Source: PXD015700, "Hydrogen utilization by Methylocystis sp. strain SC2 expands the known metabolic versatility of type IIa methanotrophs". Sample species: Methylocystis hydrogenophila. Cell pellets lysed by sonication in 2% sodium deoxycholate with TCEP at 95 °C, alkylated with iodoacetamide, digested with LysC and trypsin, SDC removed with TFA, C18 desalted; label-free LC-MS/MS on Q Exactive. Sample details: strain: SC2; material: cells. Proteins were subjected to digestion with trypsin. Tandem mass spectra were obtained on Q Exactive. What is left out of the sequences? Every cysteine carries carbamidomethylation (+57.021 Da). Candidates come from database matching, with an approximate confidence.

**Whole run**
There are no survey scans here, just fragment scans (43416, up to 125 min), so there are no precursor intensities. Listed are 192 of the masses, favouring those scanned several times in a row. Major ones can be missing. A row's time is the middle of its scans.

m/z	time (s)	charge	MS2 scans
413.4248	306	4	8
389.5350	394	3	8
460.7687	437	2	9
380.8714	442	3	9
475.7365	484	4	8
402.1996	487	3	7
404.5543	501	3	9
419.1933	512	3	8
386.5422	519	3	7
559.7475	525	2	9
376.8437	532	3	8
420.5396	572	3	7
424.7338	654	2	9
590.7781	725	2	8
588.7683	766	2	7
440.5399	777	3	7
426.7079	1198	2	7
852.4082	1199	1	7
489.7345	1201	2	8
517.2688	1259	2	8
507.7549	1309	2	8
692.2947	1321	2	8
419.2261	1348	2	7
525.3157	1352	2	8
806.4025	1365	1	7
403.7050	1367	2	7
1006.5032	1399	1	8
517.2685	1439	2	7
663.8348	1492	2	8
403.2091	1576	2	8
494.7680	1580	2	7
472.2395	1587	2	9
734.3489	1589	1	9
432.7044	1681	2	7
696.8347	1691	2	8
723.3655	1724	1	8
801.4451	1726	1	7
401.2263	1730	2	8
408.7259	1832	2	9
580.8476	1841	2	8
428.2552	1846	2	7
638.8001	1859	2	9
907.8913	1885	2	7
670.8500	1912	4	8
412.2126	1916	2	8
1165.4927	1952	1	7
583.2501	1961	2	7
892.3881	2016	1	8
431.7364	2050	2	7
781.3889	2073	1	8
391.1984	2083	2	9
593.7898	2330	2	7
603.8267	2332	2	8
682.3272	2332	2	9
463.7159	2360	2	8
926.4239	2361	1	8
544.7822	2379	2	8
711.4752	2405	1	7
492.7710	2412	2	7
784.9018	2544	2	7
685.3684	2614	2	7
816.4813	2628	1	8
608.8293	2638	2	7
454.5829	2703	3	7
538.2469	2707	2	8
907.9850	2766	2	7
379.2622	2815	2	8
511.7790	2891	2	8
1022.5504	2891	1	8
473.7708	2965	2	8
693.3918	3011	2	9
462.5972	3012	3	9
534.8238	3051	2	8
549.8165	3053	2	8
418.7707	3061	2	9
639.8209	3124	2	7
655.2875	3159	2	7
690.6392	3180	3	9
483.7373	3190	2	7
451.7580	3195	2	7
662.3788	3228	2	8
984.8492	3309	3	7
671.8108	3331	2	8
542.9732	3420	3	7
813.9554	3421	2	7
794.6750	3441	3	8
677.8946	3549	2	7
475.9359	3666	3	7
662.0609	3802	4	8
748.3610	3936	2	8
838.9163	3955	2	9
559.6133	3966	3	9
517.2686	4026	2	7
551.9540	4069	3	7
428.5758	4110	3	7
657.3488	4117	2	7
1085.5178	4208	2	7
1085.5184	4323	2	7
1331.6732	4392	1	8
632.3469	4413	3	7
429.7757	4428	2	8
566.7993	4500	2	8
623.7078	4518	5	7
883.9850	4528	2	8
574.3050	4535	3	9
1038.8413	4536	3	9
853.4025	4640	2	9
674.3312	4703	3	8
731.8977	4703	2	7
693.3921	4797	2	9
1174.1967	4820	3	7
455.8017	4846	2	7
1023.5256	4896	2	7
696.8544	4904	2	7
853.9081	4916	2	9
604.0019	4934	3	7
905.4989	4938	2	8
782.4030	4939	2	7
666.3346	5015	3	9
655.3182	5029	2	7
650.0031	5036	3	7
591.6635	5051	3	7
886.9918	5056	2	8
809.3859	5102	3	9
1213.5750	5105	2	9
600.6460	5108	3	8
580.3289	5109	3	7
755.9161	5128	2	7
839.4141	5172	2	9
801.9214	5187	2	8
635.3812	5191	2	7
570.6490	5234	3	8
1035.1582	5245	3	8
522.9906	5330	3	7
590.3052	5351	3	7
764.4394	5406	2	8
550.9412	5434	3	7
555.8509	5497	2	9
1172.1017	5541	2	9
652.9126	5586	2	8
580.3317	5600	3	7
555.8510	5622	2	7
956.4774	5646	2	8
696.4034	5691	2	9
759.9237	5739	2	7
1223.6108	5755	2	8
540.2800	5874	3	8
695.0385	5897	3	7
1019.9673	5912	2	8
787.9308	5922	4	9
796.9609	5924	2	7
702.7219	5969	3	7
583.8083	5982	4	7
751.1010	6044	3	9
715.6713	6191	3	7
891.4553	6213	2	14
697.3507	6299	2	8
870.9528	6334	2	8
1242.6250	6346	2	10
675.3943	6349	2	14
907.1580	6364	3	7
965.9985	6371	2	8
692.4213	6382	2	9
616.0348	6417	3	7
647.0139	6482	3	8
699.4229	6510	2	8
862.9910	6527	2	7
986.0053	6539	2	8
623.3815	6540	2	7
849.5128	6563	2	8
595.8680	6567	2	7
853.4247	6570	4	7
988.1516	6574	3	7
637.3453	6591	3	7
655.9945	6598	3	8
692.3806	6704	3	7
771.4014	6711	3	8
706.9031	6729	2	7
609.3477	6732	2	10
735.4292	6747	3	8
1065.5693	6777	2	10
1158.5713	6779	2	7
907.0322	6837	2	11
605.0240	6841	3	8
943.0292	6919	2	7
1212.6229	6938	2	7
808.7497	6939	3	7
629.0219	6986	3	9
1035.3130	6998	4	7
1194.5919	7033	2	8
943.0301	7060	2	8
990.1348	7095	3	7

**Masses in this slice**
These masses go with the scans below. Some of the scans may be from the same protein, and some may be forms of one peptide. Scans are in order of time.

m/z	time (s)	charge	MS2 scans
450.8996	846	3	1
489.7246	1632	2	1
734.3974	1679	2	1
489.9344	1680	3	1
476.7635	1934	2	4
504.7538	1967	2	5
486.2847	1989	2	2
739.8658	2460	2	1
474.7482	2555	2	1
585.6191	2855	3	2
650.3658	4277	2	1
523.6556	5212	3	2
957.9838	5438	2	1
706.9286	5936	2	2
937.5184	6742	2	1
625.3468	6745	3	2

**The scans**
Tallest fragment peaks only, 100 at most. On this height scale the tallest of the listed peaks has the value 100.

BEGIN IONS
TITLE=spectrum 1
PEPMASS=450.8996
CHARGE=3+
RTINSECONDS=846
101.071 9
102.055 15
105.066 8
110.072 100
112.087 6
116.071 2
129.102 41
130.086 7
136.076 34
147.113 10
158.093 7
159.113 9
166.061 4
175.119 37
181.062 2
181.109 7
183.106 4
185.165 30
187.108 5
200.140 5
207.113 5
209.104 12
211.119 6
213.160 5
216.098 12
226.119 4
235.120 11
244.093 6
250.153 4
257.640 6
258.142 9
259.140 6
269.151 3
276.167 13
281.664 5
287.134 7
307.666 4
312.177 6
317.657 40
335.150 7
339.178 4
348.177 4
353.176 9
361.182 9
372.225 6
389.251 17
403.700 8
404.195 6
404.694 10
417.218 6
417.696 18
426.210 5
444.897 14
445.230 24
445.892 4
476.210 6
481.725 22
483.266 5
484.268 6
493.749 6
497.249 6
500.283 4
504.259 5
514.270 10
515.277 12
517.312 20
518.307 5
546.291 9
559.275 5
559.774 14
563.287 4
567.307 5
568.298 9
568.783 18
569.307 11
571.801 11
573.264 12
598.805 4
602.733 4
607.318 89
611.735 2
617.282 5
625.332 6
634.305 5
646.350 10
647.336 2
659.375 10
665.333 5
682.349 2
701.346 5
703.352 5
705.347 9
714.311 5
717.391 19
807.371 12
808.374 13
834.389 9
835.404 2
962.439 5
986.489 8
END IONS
Best candidate: HARPGDAEQITR
Est. probability: 99%
Fragment ions: 101.071 is imm(Q), 102.055 is imm(E), 110.072 is imm(H), 112.087 is imm(R-NH3), 158.093 is y1-NH3+, 175.119 is y1+, 181.109 is a2+, 183.106 is b3++, 209.104 is b2+, 244.093 is internal GDA, 250.153 is y4-H2O++, 259.140 is y2-NH3+, 276.167 is y2+, 317.657 is b6++, 348.177 is b3-NH3+, 353.176 is b7++, 372.225 is y3-NH3+, 389.251 is y3+, 417.696 is b8++, 426.210 is internal RPGD, 444.897 is p-H2O+++, 481.725 is b9++, 493.749 is y9++, 500.283 is y4-NH3+, 517.312 is y4+, 563.287 is y10-NH3++, 571.801 is y10++, 598.805 is y11-NH3++, 607.318 is y11++, 617.282 is b6-NH3+, 634.305 is b6+, 646.350 is y5+, 705.347 is b7+, 717.391 is y6+, 834.389 is b8+, 962.439 is b9+, 986.489 is y9+

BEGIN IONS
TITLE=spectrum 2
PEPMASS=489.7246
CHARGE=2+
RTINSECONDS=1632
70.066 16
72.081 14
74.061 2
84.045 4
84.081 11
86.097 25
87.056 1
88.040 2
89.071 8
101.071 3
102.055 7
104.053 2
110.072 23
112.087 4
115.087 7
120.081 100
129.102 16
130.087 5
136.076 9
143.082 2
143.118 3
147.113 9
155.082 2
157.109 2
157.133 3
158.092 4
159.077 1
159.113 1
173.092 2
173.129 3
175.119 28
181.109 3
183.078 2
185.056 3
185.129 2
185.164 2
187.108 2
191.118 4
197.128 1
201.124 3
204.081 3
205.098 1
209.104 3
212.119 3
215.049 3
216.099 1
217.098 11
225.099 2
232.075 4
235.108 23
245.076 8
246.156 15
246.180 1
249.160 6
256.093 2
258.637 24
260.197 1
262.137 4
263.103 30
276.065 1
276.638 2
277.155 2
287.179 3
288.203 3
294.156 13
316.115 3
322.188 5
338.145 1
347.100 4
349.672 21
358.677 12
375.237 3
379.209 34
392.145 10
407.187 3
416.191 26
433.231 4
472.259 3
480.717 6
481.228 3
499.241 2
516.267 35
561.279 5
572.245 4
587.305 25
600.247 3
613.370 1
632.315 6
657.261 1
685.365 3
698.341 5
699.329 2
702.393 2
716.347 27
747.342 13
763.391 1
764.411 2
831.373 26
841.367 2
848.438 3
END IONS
Best candidate: FDEAHGFR
Est. probability: 99%
Fragment ions: 84.045 is imm(E-H2O), 88.040 is imm(D), 102.055 is imm(E), 110.072 is imm(H), 112.087 is imm(R-NH3), 120.081 is imm(F), 157.109 is y1-H2O+, 158.092 is y1-NH3+, 175.119 is y1+, 181.109 is internal AH-CO, 205.098 is internal GF, 209.104 is internal AH, 235.108 is a2+, 245.076 is internal DE, 258.637 is y4++, 263.103 is b2+, 294.156 is y5++, 316.115 is internal DEA, 322.188 is y2+, 338.145 is internal EAH, 349.672 is y6-H2O++, 358.677 is y6++, 379.209 is y3+, 392.145 is b3+, 407.187 is y7-H2O++, 416.191 is y7++, 480.717 is p-H2O++, 499.241 is y4-NH3+, 516.267 is y4+, 572.245 is a5+, 587.305 is y5+, 600.247 is b5+, 657.261 is b6+, 698.341 is y6-H2O+, 716.347 is y6+, 831.373 is y7+

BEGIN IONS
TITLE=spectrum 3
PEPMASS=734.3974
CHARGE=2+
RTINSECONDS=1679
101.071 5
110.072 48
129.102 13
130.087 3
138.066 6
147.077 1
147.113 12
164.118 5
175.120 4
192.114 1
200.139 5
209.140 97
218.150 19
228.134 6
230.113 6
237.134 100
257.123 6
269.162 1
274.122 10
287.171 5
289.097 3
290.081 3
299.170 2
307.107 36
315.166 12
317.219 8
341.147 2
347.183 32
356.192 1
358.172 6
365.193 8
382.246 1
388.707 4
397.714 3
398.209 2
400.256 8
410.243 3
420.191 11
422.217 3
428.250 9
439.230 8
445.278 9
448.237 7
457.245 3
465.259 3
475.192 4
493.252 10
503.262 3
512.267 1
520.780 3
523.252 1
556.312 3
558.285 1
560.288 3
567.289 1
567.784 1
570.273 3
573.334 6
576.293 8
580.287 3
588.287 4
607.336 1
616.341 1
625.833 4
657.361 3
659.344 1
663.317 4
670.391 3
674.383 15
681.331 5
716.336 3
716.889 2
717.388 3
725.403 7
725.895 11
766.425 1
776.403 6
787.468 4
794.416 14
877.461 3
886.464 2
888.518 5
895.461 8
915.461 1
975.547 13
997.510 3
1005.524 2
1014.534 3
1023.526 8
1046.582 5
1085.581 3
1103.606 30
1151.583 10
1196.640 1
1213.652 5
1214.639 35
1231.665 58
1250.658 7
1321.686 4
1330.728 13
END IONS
Best candidate: HVQGASTITQQVAK
Est. probability: 99%
Fragment ions: 101.071 is imm(Q), 110.072 is imm(H), 129.102 is y1-H2O+, 130.087 is y1-NH3+, 147.113 is y1+, 200.139 is y2-H2O+, 209.140 is a2+, 218.150 is y2+, 228.134 is internal VQ, 230.113 is internal TQ, 237.134 is b2+, 257.123 is internal QQ, 299.170 is internal QVA, 317.219 is y3+, 347.183 is b3-H2O+, 356.192 is internal QQV, 358.172 is internal TQQ, 365.193 is b3+, 388.707 is b8-H2O++, 397.714 is b8++, 422.217 is b4+, 428.250 is y4-NH3+, 439.230 is b9-H2O++, 445.278 is y4+, 448.237 is b9++, 465.259 is a5+, 493.252 is b5+, 503.262 is b10-H2O++, 512.267 is b10++, 556.312 is y5-NH3+, 567.289 is b11-H2O++, 567.784 is b11-NH3++, 573.334 is y5+, 576.293 is b11++, 580.287 is b6+, 607.336 is y12-H2O++, 616.341 is y12++, 625.833 is b12++, 657.361 is y6-NH3+, 663.317 is b7-H2O+, 674.383 is y6+, 681.331 is b7+, 725.895 is p-NH3++, 766.425 is a8+, 776.403 is b8-H2O+, 787.468 is y7+, 794.416 is b8+, 877.461 is b9-H2O+, 888.518 is y8+, 895.461 is b9+, 975.547 is y9+, 1023.526 is b10+, 1046.582 is y10+, 1103.606 is y11+, 1151.583 is b11+, 1213.652 is y12-H2O+, 1214.639 is y12-NH3+, 1231.665 is y12+, 1250.658 is b12+, 1321.686 is b13+, 1330.728 is y13+

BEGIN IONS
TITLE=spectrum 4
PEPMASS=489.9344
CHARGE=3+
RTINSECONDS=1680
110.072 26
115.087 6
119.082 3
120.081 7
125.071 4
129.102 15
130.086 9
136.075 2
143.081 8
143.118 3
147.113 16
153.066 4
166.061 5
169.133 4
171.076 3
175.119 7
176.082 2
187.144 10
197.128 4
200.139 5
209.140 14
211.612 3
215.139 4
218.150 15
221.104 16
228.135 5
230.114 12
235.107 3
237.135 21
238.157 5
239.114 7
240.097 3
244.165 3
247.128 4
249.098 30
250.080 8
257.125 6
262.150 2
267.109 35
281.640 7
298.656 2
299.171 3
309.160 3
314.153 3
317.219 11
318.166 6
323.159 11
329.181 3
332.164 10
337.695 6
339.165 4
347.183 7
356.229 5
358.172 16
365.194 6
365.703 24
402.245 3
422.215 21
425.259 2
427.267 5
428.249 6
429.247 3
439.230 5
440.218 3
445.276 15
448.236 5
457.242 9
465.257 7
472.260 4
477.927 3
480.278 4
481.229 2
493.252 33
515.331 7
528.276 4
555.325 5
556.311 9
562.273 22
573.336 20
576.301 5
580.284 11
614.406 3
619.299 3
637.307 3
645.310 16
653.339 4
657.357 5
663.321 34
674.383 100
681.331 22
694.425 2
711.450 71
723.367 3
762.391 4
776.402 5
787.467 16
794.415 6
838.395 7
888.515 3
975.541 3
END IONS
Same neutral mass as scan 3, at another charge and at about the same time. Shared peaks include that scan's y2+, y3+, y4+, y5+, y6+, y7+, y8+ and y9+.
Best candidate: HVQGASTITQQVAK
Est. probability: 99%
Fragment ions: 110.072 is imm(H), 129.102 is y1-H2O+, 130.086 is y1-NH3+, 147.113 is y1+, 187.144 is internal TI-CO, 197.128 is internal TI-H2O, 200.139 is y2-H2O+, 209.140 is a2+, 211.612 is b4++, 215.139 is internal TI, 218.150 is y2+, 228.135 is internal VQ, 230.114 is internal TQ, 237.135 is b2+, 247.128 is b5++, 257.125 is internal QQ, 281.640 is b6-H2O++, 299.171 is internal QVA, 317.219 is y3+, 329.181 is y6-NH3++, 332.164 is b7-H2O++, 337.695 is y6++, 347.183 is b3-H2O+, 358.172 is internal TQQ, 365.194 is b3+, 422.215 is b4+, 427.267 is y4-H2O+, 428.249 is y4-NH3+, 439.230 is b9-H2O++, 445.276 is y4+, 448.236 is b9++, 457.242 is internal TQQV, 465.257 is a5+, 493.252 is b5+, 556.311 is y5-NH3+, 562.273 is b6-H2O+, 573.336 is y5+, 580.284 is b6+, 653.339 is a7+, 657.357 is y6-NH3+, 663.321 is b7-H2O+, 674.383 is y6+, 681.331 is b7+, 776.402 is b8-H2O+, 787.467 is y7+, 794.415 is b8+, 888.515 is y8+, 975.541 is y9+

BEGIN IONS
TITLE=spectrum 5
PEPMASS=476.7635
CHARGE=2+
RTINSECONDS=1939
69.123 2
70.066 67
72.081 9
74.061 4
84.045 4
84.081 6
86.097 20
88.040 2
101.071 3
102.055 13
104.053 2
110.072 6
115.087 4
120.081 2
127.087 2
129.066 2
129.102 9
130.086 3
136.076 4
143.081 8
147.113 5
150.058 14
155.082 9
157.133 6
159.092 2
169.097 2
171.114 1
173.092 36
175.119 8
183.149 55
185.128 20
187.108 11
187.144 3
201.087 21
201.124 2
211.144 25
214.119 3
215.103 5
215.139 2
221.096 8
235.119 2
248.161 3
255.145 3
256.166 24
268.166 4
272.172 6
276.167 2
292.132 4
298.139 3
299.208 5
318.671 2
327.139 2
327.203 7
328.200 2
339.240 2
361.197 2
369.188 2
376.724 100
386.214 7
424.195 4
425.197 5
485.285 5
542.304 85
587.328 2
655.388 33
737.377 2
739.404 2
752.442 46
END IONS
Best candidate: AEPLGVNPR
Est. probability: 99%
Fragment ions: 70.066 is imm(P), 72.081 is imm(V), 84.045 is imm(E-H2O), 86.097 is imm(L/I), 102.055 is imm(E), 171.114 is internal LG, 173.092 is a2+, 175.119 is y1+, 183.149 is internal PL-CO, 201.087 is b2+, 211.144 is internal PL, 214.119 is internal VN, 255.145 is y2-NH3+, 268.166 is internal PLG, 272.172 is y2+, 298.139 is b3+, 328.200 is y6++, 369.188 is y3-NH3+, 376.724 is y7++, 386.214 is y3+, 485.285 is y4+, 542.304 is y5+, 655.388 is y6+, 752.442 is y7+

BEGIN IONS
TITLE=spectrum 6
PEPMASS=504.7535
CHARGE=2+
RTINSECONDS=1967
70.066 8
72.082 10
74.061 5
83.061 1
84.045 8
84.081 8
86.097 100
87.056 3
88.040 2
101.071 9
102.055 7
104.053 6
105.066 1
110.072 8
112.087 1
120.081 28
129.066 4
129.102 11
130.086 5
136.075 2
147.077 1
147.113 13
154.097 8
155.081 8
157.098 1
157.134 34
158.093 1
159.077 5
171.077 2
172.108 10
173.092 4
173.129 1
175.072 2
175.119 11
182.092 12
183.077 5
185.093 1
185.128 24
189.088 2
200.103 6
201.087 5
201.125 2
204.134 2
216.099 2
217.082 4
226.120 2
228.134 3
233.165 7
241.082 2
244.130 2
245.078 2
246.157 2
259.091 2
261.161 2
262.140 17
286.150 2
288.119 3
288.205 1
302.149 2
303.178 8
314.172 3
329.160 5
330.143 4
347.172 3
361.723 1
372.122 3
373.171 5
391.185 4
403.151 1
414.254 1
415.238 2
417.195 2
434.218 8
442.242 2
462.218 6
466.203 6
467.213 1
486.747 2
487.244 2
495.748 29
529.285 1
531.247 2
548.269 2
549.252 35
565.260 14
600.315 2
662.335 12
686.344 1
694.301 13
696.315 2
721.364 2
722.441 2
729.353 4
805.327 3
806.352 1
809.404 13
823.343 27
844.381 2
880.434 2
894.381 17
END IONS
Best candidate: QAFISAEDK
Est. probability: 99%
Fragment ions: 84.045 is imm(E-H2O), 84.081 is imm(K-NH3), 86.097 is imm(L/I), 88.040 is imm(D), 101.071 is a1+, 102.055 is imm(E), 120.081 is imm(F), 129.102 is y1-H2O+, 130.086 is y1-NH3+, 147.113 is y1+, 159.077 is internal SA, 172.108 is a2+, 173.092 is internal AE-CO, 173.129 is internal IS-CO, 182.092 is b2-H2O+, 183.077 is b2-NH3+, 200.103 is b2+, 201.087 is internal AE, 201.125 is internal IS, 217.082 is internal ED-CO, 233.165 is internal FI-CO, 244.130 is y2-H2O+, 245.078 is internal ED, 261.161 is internal FI, 262.140 is y2+, 288.119 is internal SAE, 329.160 is b3-H2O+, 330.143 is b3-NH3+, 347.172 is b3+, 373.171 is y3-H2O+, 391.185 is y3+, 442.242 is b4-H2O+, 462.218 is y4+, 495.748 is p-H2O++, 549.252 is y5+, 600.315 is b6-H2O+, 662.335 is y6+, 729.353 is b7-H2O+, 809.404 is y7+, 844.381 is b8-H2O+, 880.434 is y8+
Further peaks fit a co-eluting peptide: LAEEMMQR (2+, m/z 504.24): 175.119 is y1+, 185.128 is b2+, 303.178 is y2+, 314.172 is b3+, 434.218 is y3+, 565.260 is y4+, 694.301 is y5+, 823.343 is y6+, 894.381 is y7+

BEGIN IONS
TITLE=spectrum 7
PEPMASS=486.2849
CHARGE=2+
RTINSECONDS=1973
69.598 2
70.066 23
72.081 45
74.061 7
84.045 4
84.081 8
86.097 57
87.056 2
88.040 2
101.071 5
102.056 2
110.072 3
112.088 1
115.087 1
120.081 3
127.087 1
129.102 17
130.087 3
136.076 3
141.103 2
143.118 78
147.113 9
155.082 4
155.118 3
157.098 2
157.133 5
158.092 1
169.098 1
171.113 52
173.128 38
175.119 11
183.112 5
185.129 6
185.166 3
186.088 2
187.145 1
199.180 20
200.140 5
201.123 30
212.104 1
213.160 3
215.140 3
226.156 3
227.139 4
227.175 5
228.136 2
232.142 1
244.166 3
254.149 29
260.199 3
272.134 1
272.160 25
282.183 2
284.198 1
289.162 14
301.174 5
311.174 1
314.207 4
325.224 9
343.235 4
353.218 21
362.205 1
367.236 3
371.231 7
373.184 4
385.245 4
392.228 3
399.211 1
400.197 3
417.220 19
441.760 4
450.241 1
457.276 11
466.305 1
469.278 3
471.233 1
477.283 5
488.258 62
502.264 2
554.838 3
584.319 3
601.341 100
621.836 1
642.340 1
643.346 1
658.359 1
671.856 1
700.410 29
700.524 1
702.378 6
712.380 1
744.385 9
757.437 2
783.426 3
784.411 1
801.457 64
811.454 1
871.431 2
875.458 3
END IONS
Best candidate: AVTVLAQGGR
Est. probability: 99%
Fragment ions: 72.081 is imm(V), 74.061 is imm(T), 84.045 is imm(Q-NH3), 86.097 is imm(L/I), 101.071 is imm(Q), 112.088 is imm(R-NH3), 143.118 is a2+, 157.133 is internal LA-CO, 158.092 is y1-NH3+, 171.113 is b2+, 173.128 is internal VT-CO, 175.119 is y1+, 183.112 is internal VT-H2O, 185.129 is internal LA, 185.166 is internal VL-CO, 186.088 is internal QG, 201.123 is internal VT, 213.160 is internal VL, 232.142 is y2+, 244.166 is a3+, 254.149 is b3-H2O+, 272.134 is y3-NH3+, 272.160 is b3+, 284.198 is internal VLA, 289.162 is y3+, 301.174 is y6++, 314.207 is internal TVL, 343.235 is a4+, 353.218 is b4-H2O+, 371.231 is b4+, 385.245 is internal TVLA, 392.228 is y8-H2O++, 399.211 is y4-H2O+, 400.197 is y4-NH3+, 417.220 is y4+, 441.760 is y9-H2O++, 466.305 is b5-H2O+, 471.233 is y5-NH3+, 477.283 is p-H2O++, 488.258 is y5+, 584.319 is y6-NH3+, 601.341 is y6+, 700.410 is y7+, 801.457 is y8+

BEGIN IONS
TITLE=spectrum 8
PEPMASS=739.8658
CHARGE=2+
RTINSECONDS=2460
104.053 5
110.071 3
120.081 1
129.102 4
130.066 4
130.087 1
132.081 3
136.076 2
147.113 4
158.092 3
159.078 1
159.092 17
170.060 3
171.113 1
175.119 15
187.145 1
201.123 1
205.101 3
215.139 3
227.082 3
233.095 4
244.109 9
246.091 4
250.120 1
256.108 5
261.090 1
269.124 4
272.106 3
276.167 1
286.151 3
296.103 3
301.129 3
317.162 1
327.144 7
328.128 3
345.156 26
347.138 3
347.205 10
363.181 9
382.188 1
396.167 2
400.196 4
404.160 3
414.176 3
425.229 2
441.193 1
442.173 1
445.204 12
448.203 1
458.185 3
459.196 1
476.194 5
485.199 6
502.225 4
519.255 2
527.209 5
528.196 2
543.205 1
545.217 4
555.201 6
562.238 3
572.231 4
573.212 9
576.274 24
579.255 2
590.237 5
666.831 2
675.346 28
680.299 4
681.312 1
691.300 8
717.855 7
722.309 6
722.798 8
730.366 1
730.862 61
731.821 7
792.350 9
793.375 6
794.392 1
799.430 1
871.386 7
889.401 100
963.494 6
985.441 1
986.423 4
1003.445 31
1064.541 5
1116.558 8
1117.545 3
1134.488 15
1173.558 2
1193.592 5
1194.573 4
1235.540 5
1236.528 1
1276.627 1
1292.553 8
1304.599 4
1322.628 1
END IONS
Best candidate: ERETGLLTAEGM(ox)R
Est. probability: 99%
Fragment ions: 104.053 is imm(M), 158.092 is y1-NH3+, 175.119 is y1+, 269.124 is b2-NH3+, 286.151 is b2+, 579.255 is y5+, 666.831 is y12-NH3++, 675.346 is y12++, 680.299 is y6+, 730.862 is p-H2O++, 799.430 is b7+, 963.494 is y9+, 1064.541 is y10+, 1193.592 is y11+
Further peaks fit a co-eluting peptide: WGTMNPTDGGDATR (2+, m/z 739.82): 244.109 is b2+, 276.167 is y2+, 345.156 is b3+, 347.205 is y3+, 476.194 is b4+, 519.255 is y5+, 576.274 is y6+, 590.237 is b5+, 691.300 is y7+, 792.350 is y8+, 889.401 is y9+, 1003.445 is y10+, 1134.488 is y11+, 1292.553 is y13+

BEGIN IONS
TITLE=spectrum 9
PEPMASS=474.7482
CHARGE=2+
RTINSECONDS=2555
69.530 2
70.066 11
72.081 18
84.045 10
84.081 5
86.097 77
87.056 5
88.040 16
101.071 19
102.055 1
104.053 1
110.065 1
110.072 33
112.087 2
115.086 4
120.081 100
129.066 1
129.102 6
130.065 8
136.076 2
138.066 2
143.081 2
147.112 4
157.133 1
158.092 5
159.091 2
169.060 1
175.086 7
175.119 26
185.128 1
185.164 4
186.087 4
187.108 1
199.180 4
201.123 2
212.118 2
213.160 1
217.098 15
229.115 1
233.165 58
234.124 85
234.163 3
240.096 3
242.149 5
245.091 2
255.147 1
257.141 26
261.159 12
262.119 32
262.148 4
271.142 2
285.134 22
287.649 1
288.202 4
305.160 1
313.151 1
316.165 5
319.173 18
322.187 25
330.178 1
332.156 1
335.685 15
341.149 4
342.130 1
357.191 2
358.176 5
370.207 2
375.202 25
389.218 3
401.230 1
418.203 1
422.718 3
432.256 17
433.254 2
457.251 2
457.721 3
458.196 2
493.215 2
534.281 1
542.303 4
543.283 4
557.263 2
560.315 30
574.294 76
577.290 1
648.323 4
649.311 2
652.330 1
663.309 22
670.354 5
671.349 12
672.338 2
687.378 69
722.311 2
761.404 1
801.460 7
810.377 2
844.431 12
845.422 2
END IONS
Best candidate: NFLVGNER
Est. probability: 70%
Fragment ions: 72.081 is imm(V), 84.045 is imm(E-H2O), 86.097 is imm(L/I), 87.056 is a1+, 102.055 is imm(E), 112.087 is imm(R-NH3), 120.081 is imm(F), 158.092 is y1-NH3+, 175.119 is y1+, 185.164 is internal LV-CO, 213.160 is internal LV, 233.165 is internal FL-CO, 234.124 is a2+, 245.091 is b2-NH3+, 261.159 is internal FL, 262.119 is b2+, 271.142 is internal VGN, 287.649 is y5++, 357.191 is b3-H2O+, 358.176 is b3-NH3+, 375.202 is b3+, 418.203 is y3+, 458.196 is y4-NH3+, 557.263 is y5-NH3+, 574.294 is y5+, 670.354 is y6-NH3+, 687.378 is y6+

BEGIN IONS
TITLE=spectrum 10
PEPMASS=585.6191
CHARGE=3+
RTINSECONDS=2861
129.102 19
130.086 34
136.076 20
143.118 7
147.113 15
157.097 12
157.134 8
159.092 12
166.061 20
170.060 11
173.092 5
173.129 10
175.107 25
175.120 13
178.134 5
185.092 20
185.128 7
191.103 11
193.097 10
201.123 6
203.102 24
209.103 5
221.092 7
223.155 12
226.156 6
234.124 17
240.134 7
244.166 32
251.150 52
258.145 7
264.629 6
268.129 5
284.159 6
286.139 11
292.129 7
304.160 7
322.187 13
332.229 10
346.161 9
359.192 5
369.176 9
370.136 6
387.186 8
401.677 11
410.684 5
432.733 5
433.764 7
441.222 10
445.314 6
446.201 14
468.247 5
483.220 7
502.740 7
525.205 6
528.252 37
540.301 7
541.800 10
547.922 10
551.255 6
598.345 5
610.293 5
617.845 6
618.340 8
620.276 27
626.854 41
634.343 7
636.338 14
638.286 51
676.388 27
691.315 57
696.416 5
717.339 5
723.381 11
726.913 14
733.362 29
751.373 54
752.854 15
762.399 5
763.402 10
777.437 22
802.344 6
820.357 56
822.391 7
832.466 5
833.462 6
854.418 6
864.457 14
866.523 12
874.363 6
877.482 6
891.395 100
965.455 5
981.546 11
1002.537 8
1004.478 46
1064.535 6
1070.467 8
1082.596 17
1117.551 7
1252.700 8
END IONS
Best candidate: LHAGDGSILAEYSHER
Est. probability: 99%
Fragment ions: 136.076 is imm(Y), 157.134 is internal LA-CO, 173.129 is internal SI-CO, 175.120 is y1+, 185.128 is internal LA, 201.123 is internal SI, 209.103 is internal HA, 223.155 is a2+, 240.134 is internal GSI-H2O, 251.150 is b2+, 258.145 is internal GSI, 264.629 is y4++, 304.160 is y2+, 322.187 is b3+, 346.161 is y5++, 401.677 is y6-H2O++, 410.684 is y6++, 432.733 is b9++, 441.222 is y3+, 446.201 is y7++, 468.247 is b10++, 502.740 is y8++, 528.252 is y4+, 547.922 is y15+++, 551.255 is b6+, 610.293 is a7+, 620.276 is b7-H2O+, 638.286 is b7+, 691.315 is y5+, 717.339 is y13++, 723.381 is a8+, 733.362 is b8-H2O+, 751.373 is b8+, 752.854 is y14++, 802.344 is y6-H2O+, 820.357 is y6+, 864.457 is b9+, 874.363 is y7-NH3+, 891.395 is y7+, 1004.478 is y8+, 1064.535 is b11+
Further peaks fit a co-eluting peptide: TTTTVGLTDGLNHIGKK (3+, m/z 585.99): 147.113 is y1+, 203.102 is b2+, 332.229 is y3+, 445.314 is y4+, 696.416 is y6+, 866.523 is y8+, 981.546 is y9+, 1082.596 is y10+, 1252.700 is y12+

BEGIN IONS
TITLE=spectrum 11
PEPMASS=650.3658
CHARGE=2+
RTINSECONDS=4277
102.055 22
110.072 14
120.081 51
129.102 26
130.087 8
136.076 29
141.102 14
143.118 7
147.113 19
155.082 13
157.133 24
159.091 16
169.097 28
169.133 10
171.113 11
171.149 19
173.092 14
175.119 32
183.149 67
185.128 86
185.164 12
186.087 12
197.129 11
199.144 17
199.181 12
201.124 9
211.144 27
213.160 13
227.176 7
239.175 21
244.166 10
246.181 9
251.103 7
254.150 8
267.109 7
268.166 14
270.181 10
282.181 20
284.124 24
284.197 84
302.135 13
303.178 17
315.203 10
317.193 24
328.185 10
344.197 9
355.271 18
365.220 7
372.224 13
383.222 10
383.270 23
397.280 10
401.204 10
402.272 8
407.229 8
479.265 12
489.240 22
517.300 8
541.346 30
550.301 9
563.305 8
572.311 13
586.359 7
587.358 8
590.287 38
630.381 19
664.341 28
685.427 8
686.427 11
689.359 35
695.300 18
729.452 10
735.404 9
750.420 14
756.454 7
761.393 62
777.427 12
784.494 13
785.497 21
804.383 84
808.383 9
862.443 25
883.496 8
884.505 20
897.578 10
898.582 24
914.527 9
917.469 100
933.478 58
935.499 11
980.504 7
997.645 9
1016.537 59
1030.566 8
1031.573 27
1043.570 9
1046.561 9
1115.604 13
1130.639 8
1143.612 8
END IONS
Best candidate: LAVVLDVTGDAAR
Est. probability: 99%
Fragment ions: 157.133 is a2+, 175.119 is y1+, 185.128 is b2+, 270.181 is internal AVV, 284.197 is b3+, 317.193 is y3+, 328.185 is internal VLD, 489.240 is y5+, 590.287 is y6+, 689.359 is y7+, 804.383 is y8+, 917.469 is y9+, 1016.537 is y10+, 1115.604 is y11+

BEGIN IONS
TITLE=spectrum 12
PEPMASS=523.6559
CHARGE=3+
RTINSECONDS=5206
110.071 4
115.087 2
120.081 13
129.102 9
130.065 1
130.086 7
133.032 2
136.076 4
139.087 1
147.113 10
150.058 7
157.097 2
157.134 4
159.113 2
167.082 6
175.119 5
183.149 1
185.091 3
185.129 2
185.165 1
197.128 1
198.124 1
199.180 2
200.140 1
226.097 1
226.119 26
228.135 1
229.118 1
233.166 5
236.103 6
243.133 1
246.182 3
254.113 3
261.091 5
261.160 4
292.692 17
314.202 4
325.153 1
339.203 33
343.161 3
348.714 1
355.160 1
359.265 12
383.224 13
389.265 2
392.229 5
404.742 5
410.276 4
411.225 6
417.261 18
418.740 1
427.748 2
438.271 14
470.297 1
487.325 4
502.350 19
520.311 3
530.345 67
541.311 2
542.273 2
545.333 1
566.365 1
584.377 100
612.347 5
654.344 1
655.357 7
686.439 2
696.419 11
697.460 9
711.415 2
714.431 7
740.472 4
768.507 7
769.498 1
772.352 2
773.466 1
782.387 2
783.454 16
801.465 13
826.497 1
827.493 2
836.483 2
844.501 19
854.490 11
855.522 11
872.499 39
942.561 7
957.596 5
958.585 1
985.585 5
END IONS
Best candidate: RLFLPSSAIPQLVK
Est. probability: 99%
Fragment ions: 120.081 is imm(F), 129.102 is y1-H2O+, 130.086 is y1-NH3+, 147.113 is y1+, 157.097 is internal PS-CO, 157.134 is internal AI-CO, 167.082 is internal PS-H2O, 185.091 is internal PS, 185.129 is internal AI, 198.124 is internal PQ-CO, 226.119 is internal PQ, 233.166 is internal LF-CO, 246.182 is y2+, 261.160 is internal LF, 292.692 is y5++, 314.202 is b5++, 339.203 is internal IPQ, 343.161 is internal PSSA, 348.714 is b6-H2O++, 359.265 is y3+, 389.265 is a3+, 392.229 is b7-H2O++, 417.261 is b3+, 427.748 is b8-H2O++, 438.271 is internal PQLV, 470.297 is y4-NH3+, 487.325 is y4+, 502.350 is a4+, 520.311 is y10++, 530.345 is b4+, 584.377 is y5+, 686.439 is a6+, 696.419 is b6-H2O+, 697.460 is y6+, 714.431 is b6+, 773.466 is a7+, 783.454 is b7-H2O+, 801.465 is b7+, 844.501 is a8+, 854.490 is b8-H2O+, 855.522 is y8+, 872.499 is b8+, 942.561 is y9+, 985.585 is b9+

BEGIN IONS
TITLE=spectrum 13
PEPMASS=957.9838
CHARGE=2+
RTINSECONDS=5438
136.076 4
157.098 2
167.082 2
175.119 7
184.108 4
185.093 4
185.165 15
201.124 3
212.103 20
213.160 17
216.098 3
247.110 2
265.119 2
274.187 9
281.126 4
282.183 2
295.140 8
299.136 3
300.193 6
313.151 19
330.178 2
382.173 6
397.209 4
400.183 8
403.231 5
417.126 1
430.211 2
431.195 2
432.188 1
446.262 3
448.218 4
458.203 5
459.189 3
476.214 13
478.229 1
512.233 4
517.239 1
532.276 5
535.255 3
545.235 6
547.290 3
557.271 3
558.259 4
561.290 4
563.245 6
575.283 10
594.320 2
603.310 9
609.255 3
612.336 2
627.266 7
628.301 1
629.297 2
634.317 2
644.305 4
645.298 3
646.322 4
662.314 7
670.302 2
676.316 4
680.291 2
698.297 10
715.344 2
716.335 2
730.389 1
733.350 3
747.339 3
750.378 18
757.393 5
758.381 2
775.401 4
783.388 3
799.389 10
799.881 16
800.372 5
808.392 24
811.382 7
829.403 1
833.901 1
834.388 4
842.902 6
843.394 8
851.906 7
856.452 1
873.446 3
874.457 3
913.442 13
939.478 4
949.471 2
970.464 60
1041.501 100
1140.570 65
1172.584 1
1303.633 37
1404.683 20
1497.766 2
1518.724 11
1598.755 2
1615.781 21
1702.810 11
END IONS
Best candidate: VLSPNTYVAGYFAEEVR
Est. probability: 99%
Fragment ions: 136.076 is imm(Y), 157.098 is internal SP-CO, 167.082 is internal SP-H2O, 175.119 is y1+, 184.108 is internal PN-CO, 185.093 is internal SP, 185.165 is a2+, 201.124 is internal LS, 212.103 is internal PN, 213.160 is b2+, 216.098 is internal NT, 247.110 is internal TY-H2O, 265.119 is internal TY, 274.187 is y2+, 281.126 is internal SPN-H2O, 282.183 is b3-H2O+, 295.140 is internal PNT-H2O, 299.136 is internal SPN, 300.193 is b3+, 313.151 is internal PNT, 400.183 is internal SPNT, 403.231 is y3+, 476.214 is internal PNTY, 478.229 is internal NTYV, 532.276 is y4+, 575.283 is internal PNTYV, 594.320 is b6-H2O+, 603.310 is y5+, 612.336 is b6+, 646.322 is internal PNTYVA, 733.350 is y6-NH3+, 750.378 is y6+, 757.393 is b7-H2O+, 775.401 is b7+, 799.389 is y14-H2O++, 799.881 is y14-NH3++, 808.392 is y14++, 842.902 is y15-H2O++, 843.394 is y15-NH3++, 851.906 is y15++, 856.452 is b8-H2O+, 913.442 is y7+, 949.471 is p-NH3++, 970.464 is y8+, 1041.501 is y9+, 1140.570 is y10+, 1303.633 is y11+, 1404.683 is y12+, 1518.724 is y13+, 1598.755 is y14-NH3+, 1615.781 is y14+, 1702.810 is y15+

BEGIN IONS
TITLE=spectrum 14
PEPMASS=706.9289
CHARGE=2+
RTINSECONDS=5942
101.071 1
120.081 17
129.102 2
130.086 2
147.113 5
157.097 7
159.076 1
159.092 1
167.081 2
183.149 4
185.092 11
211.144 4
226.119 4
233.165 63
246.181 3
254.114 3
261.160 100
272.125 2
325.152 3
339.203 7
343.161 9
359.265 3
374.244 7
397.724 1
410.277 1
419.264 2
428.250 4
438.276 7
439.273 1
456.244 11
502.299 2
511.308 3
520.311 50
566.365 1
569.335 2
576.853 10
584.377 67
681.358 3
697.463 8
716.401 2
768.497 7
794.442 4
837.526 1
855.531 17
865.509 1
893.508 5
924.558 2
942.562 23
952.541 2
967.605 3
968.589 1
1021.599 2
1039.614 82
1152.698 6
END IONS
Compared with scan 12, this peptide measures about 156.10 Da lighter. Shared peaks include scan 12's y1+, y2+, y3+, y5+, y6+, y8+, y9+ and y10++. Moved by the same mass: that scan's b3+ to 261.160 (b2+ here), b4+ to 374.244 (b3+ here), b8+ to 716.401 (b7+ here).
Best candidate: LFLPSSAIPQLVK
Est. probability: 99%
Fragment ions: 101.071 is imm(Q), 120.081 is imm(F), 129.102 is y1-H2O+, 130.086 is y1-NH3+, 147.113 is y1+, 157.097 is internal PS-CO, 159.076 is internal SA, 167.081 is internal PS-H2O, 183.149 is internal LP-CO, 185.092 is internal PS, 211.144 is internal LP, 226.119 is internal PQ, 233.165 is a2+, 246.181 is y2+, 254.114 is internal PSS-H2O, 261.160 is b2+, 272.125 is internal PSS, 339.203 is internal IPQ, 343.161 is internal PSSA, 359.265 is y3+, 374.244 is b3+, 419.264 is y8-H2O++, 456.244 is internal PSSAI, 511.308 is y10-H2O++, 520.311 is y10++, 576.853 is y11++, 584.377 is y5+, 697.463 is y6+, 716.401 is b7+, 768.497 is y7+, 837.526 is y8-H2O+, 855.531 is y8+, 924.558 is y9-H2O+, 942.562 is y9+, 1021.599 is y10-H2O+, 1039.614 is y10+, 1152.698 is y11+

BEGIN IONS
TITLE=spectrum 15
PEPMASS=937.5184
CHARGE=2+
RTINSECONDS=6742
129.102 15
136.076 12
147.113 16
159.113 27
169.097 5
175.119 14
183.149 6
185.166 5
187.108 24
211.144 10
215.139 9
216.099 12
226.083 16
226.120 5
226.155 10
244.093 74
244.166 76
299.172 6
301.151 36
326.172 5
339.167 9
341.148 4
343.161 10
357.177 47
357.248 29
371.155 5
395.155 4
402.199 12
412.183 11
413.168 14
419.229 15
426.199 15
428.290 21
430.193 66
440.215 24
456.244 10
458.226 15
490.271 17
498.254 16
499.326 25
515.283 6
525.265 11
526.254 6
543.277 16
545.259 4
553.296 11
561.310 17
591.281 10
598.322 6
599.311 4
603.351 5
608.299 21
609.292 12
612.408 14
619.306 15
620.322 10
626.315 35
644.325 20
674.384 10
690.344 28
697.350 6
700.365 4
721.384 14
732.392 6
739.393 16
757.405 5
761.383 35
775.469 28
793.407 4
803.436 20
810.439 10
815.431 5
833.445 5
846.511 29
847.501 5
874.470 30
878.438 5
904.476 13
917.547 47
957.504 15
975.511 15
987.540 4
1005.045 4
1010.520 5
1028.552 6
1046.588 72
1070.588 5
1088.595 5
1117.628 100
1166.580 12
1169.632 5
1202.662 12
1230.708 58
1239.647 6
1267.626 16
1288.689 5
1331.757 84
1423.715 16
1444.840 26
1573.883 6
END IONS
Best candidate: SVNELTLAEAAYLAALPK
Est. probability: 99%
Fragment ions: 129.102 is y1-H2O+, 136.076 is imm(Y), 147.113 is y1+, 159.113 is a2+, 169.097 is b2-H2O+, 183.149 is internal LP-CO, 187.108 is b2+, 211.144 is internal LP, 215.139 is internal LT, 216.099 is internal NE-CO, 226.083 is internal NE-H2O, 226.155 is y2-H2O+, 244.093 is internal NE, 244.166 is y2+, 301.151 is b3+, 339.167 is internal NEL-H2O, 343.161 is internal VNE, 357.177 is internal NEL, 357.248 is y3+, 402.199 is a4+, 412.183 is b4-H2O+, 413.168 is b4-NH3+, 419.229 is internal AAYL, 428.290 is y4+, 430.193 is b4+, 456.244 is internal VNEL, 458.226 is internal NELT, 499.326 is y5+, 515.283 is y10-NH3++, 525.265 is b5-H2O+, 526.254 is b5-NH3+, 543.277 is b5+, 612.408 is y6+, 626.315 is b6-H2O+, 644.325 is b6+, 739.393 is b7-H2O+, 757.405 is b7+, 775.469 is y7+, 810.439 is b8-H2O+, 846.511 is y8+, 917.547 is y9+, 1010.520 is b10-H2O+, 1046.588 is y10+, 1117.628 is y11+, 1230.708 is y12+, 1331.757 is y13+, 1444.840 is y14+, 1573.883 is y15+

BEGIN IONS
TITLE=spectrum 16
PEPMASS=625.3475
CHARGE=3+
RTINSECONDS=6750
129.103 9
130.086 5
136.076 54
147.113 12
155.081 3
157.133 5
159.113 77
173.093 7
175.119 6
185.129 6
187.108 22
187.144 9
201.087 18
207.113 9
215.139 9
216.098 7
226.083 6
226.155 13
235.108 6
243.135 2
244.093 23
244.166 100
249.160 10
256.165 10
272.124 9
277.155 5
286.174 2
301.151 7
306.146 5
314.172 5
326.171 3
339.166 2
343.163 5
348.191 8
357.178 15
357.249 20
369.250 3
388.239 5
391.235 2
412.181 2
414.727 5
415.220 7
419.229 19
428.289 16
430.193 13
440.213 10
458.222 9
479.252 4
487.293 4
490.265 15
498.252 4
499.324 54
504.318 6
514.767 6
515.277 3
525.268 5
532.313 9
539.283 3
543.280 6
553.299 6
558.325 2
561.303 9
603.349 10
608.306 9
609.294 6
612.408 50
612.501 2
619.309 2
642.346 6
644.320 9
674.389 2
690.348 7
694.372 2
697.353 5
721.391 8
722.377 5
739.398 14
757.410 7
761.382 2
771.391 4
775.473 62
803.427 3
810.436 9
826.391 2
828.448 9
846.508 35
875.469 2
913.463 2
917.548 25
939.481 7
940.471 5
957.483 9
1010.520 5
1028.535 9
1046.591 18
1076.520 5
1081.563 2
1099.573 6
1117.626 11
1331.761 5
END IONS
Same neutral mass as scan 15, in a different charge state and at about the same time. Recurring here: scan 15's y5+, y6+, y7+, y8+, y9+, y10+, y11+ and y13+.
Best candidate: SVNELTLAEAAYLAALPK
Est. probability: 99%
Fragment ions: 129.103 is y1-H2O+, 130.086 is y1-NH3+, 136.076 is imm(Y), 147.113 is y1+, 157.133 is internal LA-CO, 159.113 is a2+, 173.093 is internal AE-CO, 185.129 is internal LA, 187.108 is b2+, 187.144 is internal LT-CO, 201.087 is internal AE, 207.113 is internal AY-CO, 215.139 is internal LT, 216.098 is internal NE-CO, 226.083 is internal NE-H2O, 226.155 is y2-H2O+, 235.108 is internal AY, 243.135 is internal EL, 244.093 is internal NE, 244.166 is y2+, 249.160 is internal YL-CO, 256.165 is internal LAA, 272.124 is internal AEA, 277.155 is internal YL, 286.174 is internal TLA, 301.151 is b3+, 306.146 is internal AAY, 314.172 is internal LAE, 339.166 is internal NEL-H2O, 343.163 is internal VNE, 348.191 is internal AYL, 357.178 is internal NEL, 357.249 is y3+, 369.250 is internal LAAL, 388.239 is y7++, 412.181 is b4-H2O+, 415.220 is internal TLAE, 419.229 is internal AAYL, 428.289 is y4+, 430.193 is b4+, 458.222 is internal NELT, 499.324 is y5+, 525.268 is b5-H2O+, 543.280 is b5+, 612.408 is y6+, 644.320 is b6+, 739.398 is b7-H2O+, 757.410 is b7+, 775.473 is y7+, 810.436 is b8-H2O+, 828.448 is b8+, 846.508 is y8+, 917.548 is y9+, 939.481 is b9-H2O+, 940.471 is b9-NH3+, 957.483 is b9+, 1010.520 is b10-H2O+, 1028.535 is b10+, 1046.591 is y10+, 1081.563 is b11-H2O+, 1099.573 is b11+, 1117.626 is y11+, 1331.761 is y13+

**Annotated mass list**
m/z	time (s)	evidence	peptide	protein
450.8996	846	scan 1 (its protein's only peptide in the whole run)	HARPGDAEQITR	GNAT family N-acetyltransferase (A0A3G8M9I7) (rests on one peptide)
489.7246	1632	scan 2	FDEAHGFR	a variant or close relative of Penicillin-binding protein 1A (A0ABX6ELZ7)
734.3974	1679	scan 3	HVQGASTITQQVAK	Penicillin-binding protein 1A (A0ABX6ELZ7)
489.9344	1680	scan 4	HVQGASTITQQVAK	Penicillin-binding protein 1A (A0ABX6ELZ7)
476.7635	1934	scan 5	AEPLGVNPR	Penicillin-binding protein 1A (A0ABX6ELZ7)
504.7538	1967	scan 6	QAFISAEDK	Penicillin-binding protein 1A (A0ABX6ELZ7)
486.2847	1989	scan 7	AVTVLAQGGR	Penicillin-binding protein 1A (A0ABX6ELZ7)
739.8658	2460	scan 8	ERETGLLTAEGM(ox)R	Penicillin-binding protein 1A (A0ABX6ELZ7)
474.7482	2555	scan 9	NFLVGNER (uncertain)	Penicillin-binding protein 1A (A0ABX6ELZ7), if the peptide is right
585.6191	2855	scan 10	LHAGDGSILAEYSHER	Penicillin-binding protein 1A (A0ABX6ELZ7)
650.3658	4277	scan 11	LAVVLDVTGDAAR	Penicillin-binding protein 1A (A0ABX6ELZ7)
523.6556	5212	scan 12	RLFLPSSAIPQLVK	Penicillin-binding protein 1A (A0ABX6ELZ7)
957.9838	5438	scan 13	VLSPNTYVAGYFAEEVR	Penicillin-binding protein 1A (A0ABX6ELZ7)
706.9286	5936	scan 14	LFLPSSAIPQLVK	Penicillin-binding protein 1A (A0ABX6ELZ7)
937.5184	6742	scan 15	SVNELTLAEAAYLAALPK	Penicillin-binding protein 1A (A0ABX6ELZ7)
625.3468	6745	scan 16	SVNELTLAEAAYLAALPK	Penicillin-binding protein 1A (A0ABX6ELZ7)

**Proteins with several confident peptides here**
- Scans 2, 3, 4, 5, 6, 7, 8, 10, 11, 12, 13, 14, 15 and 16: 12 peptides of Penicillin-binding protein 1A (F7D13_13975, A0ABX6ELZ7, Methylocystis rosea) or of its close relatives. Scan 9 may belong here too.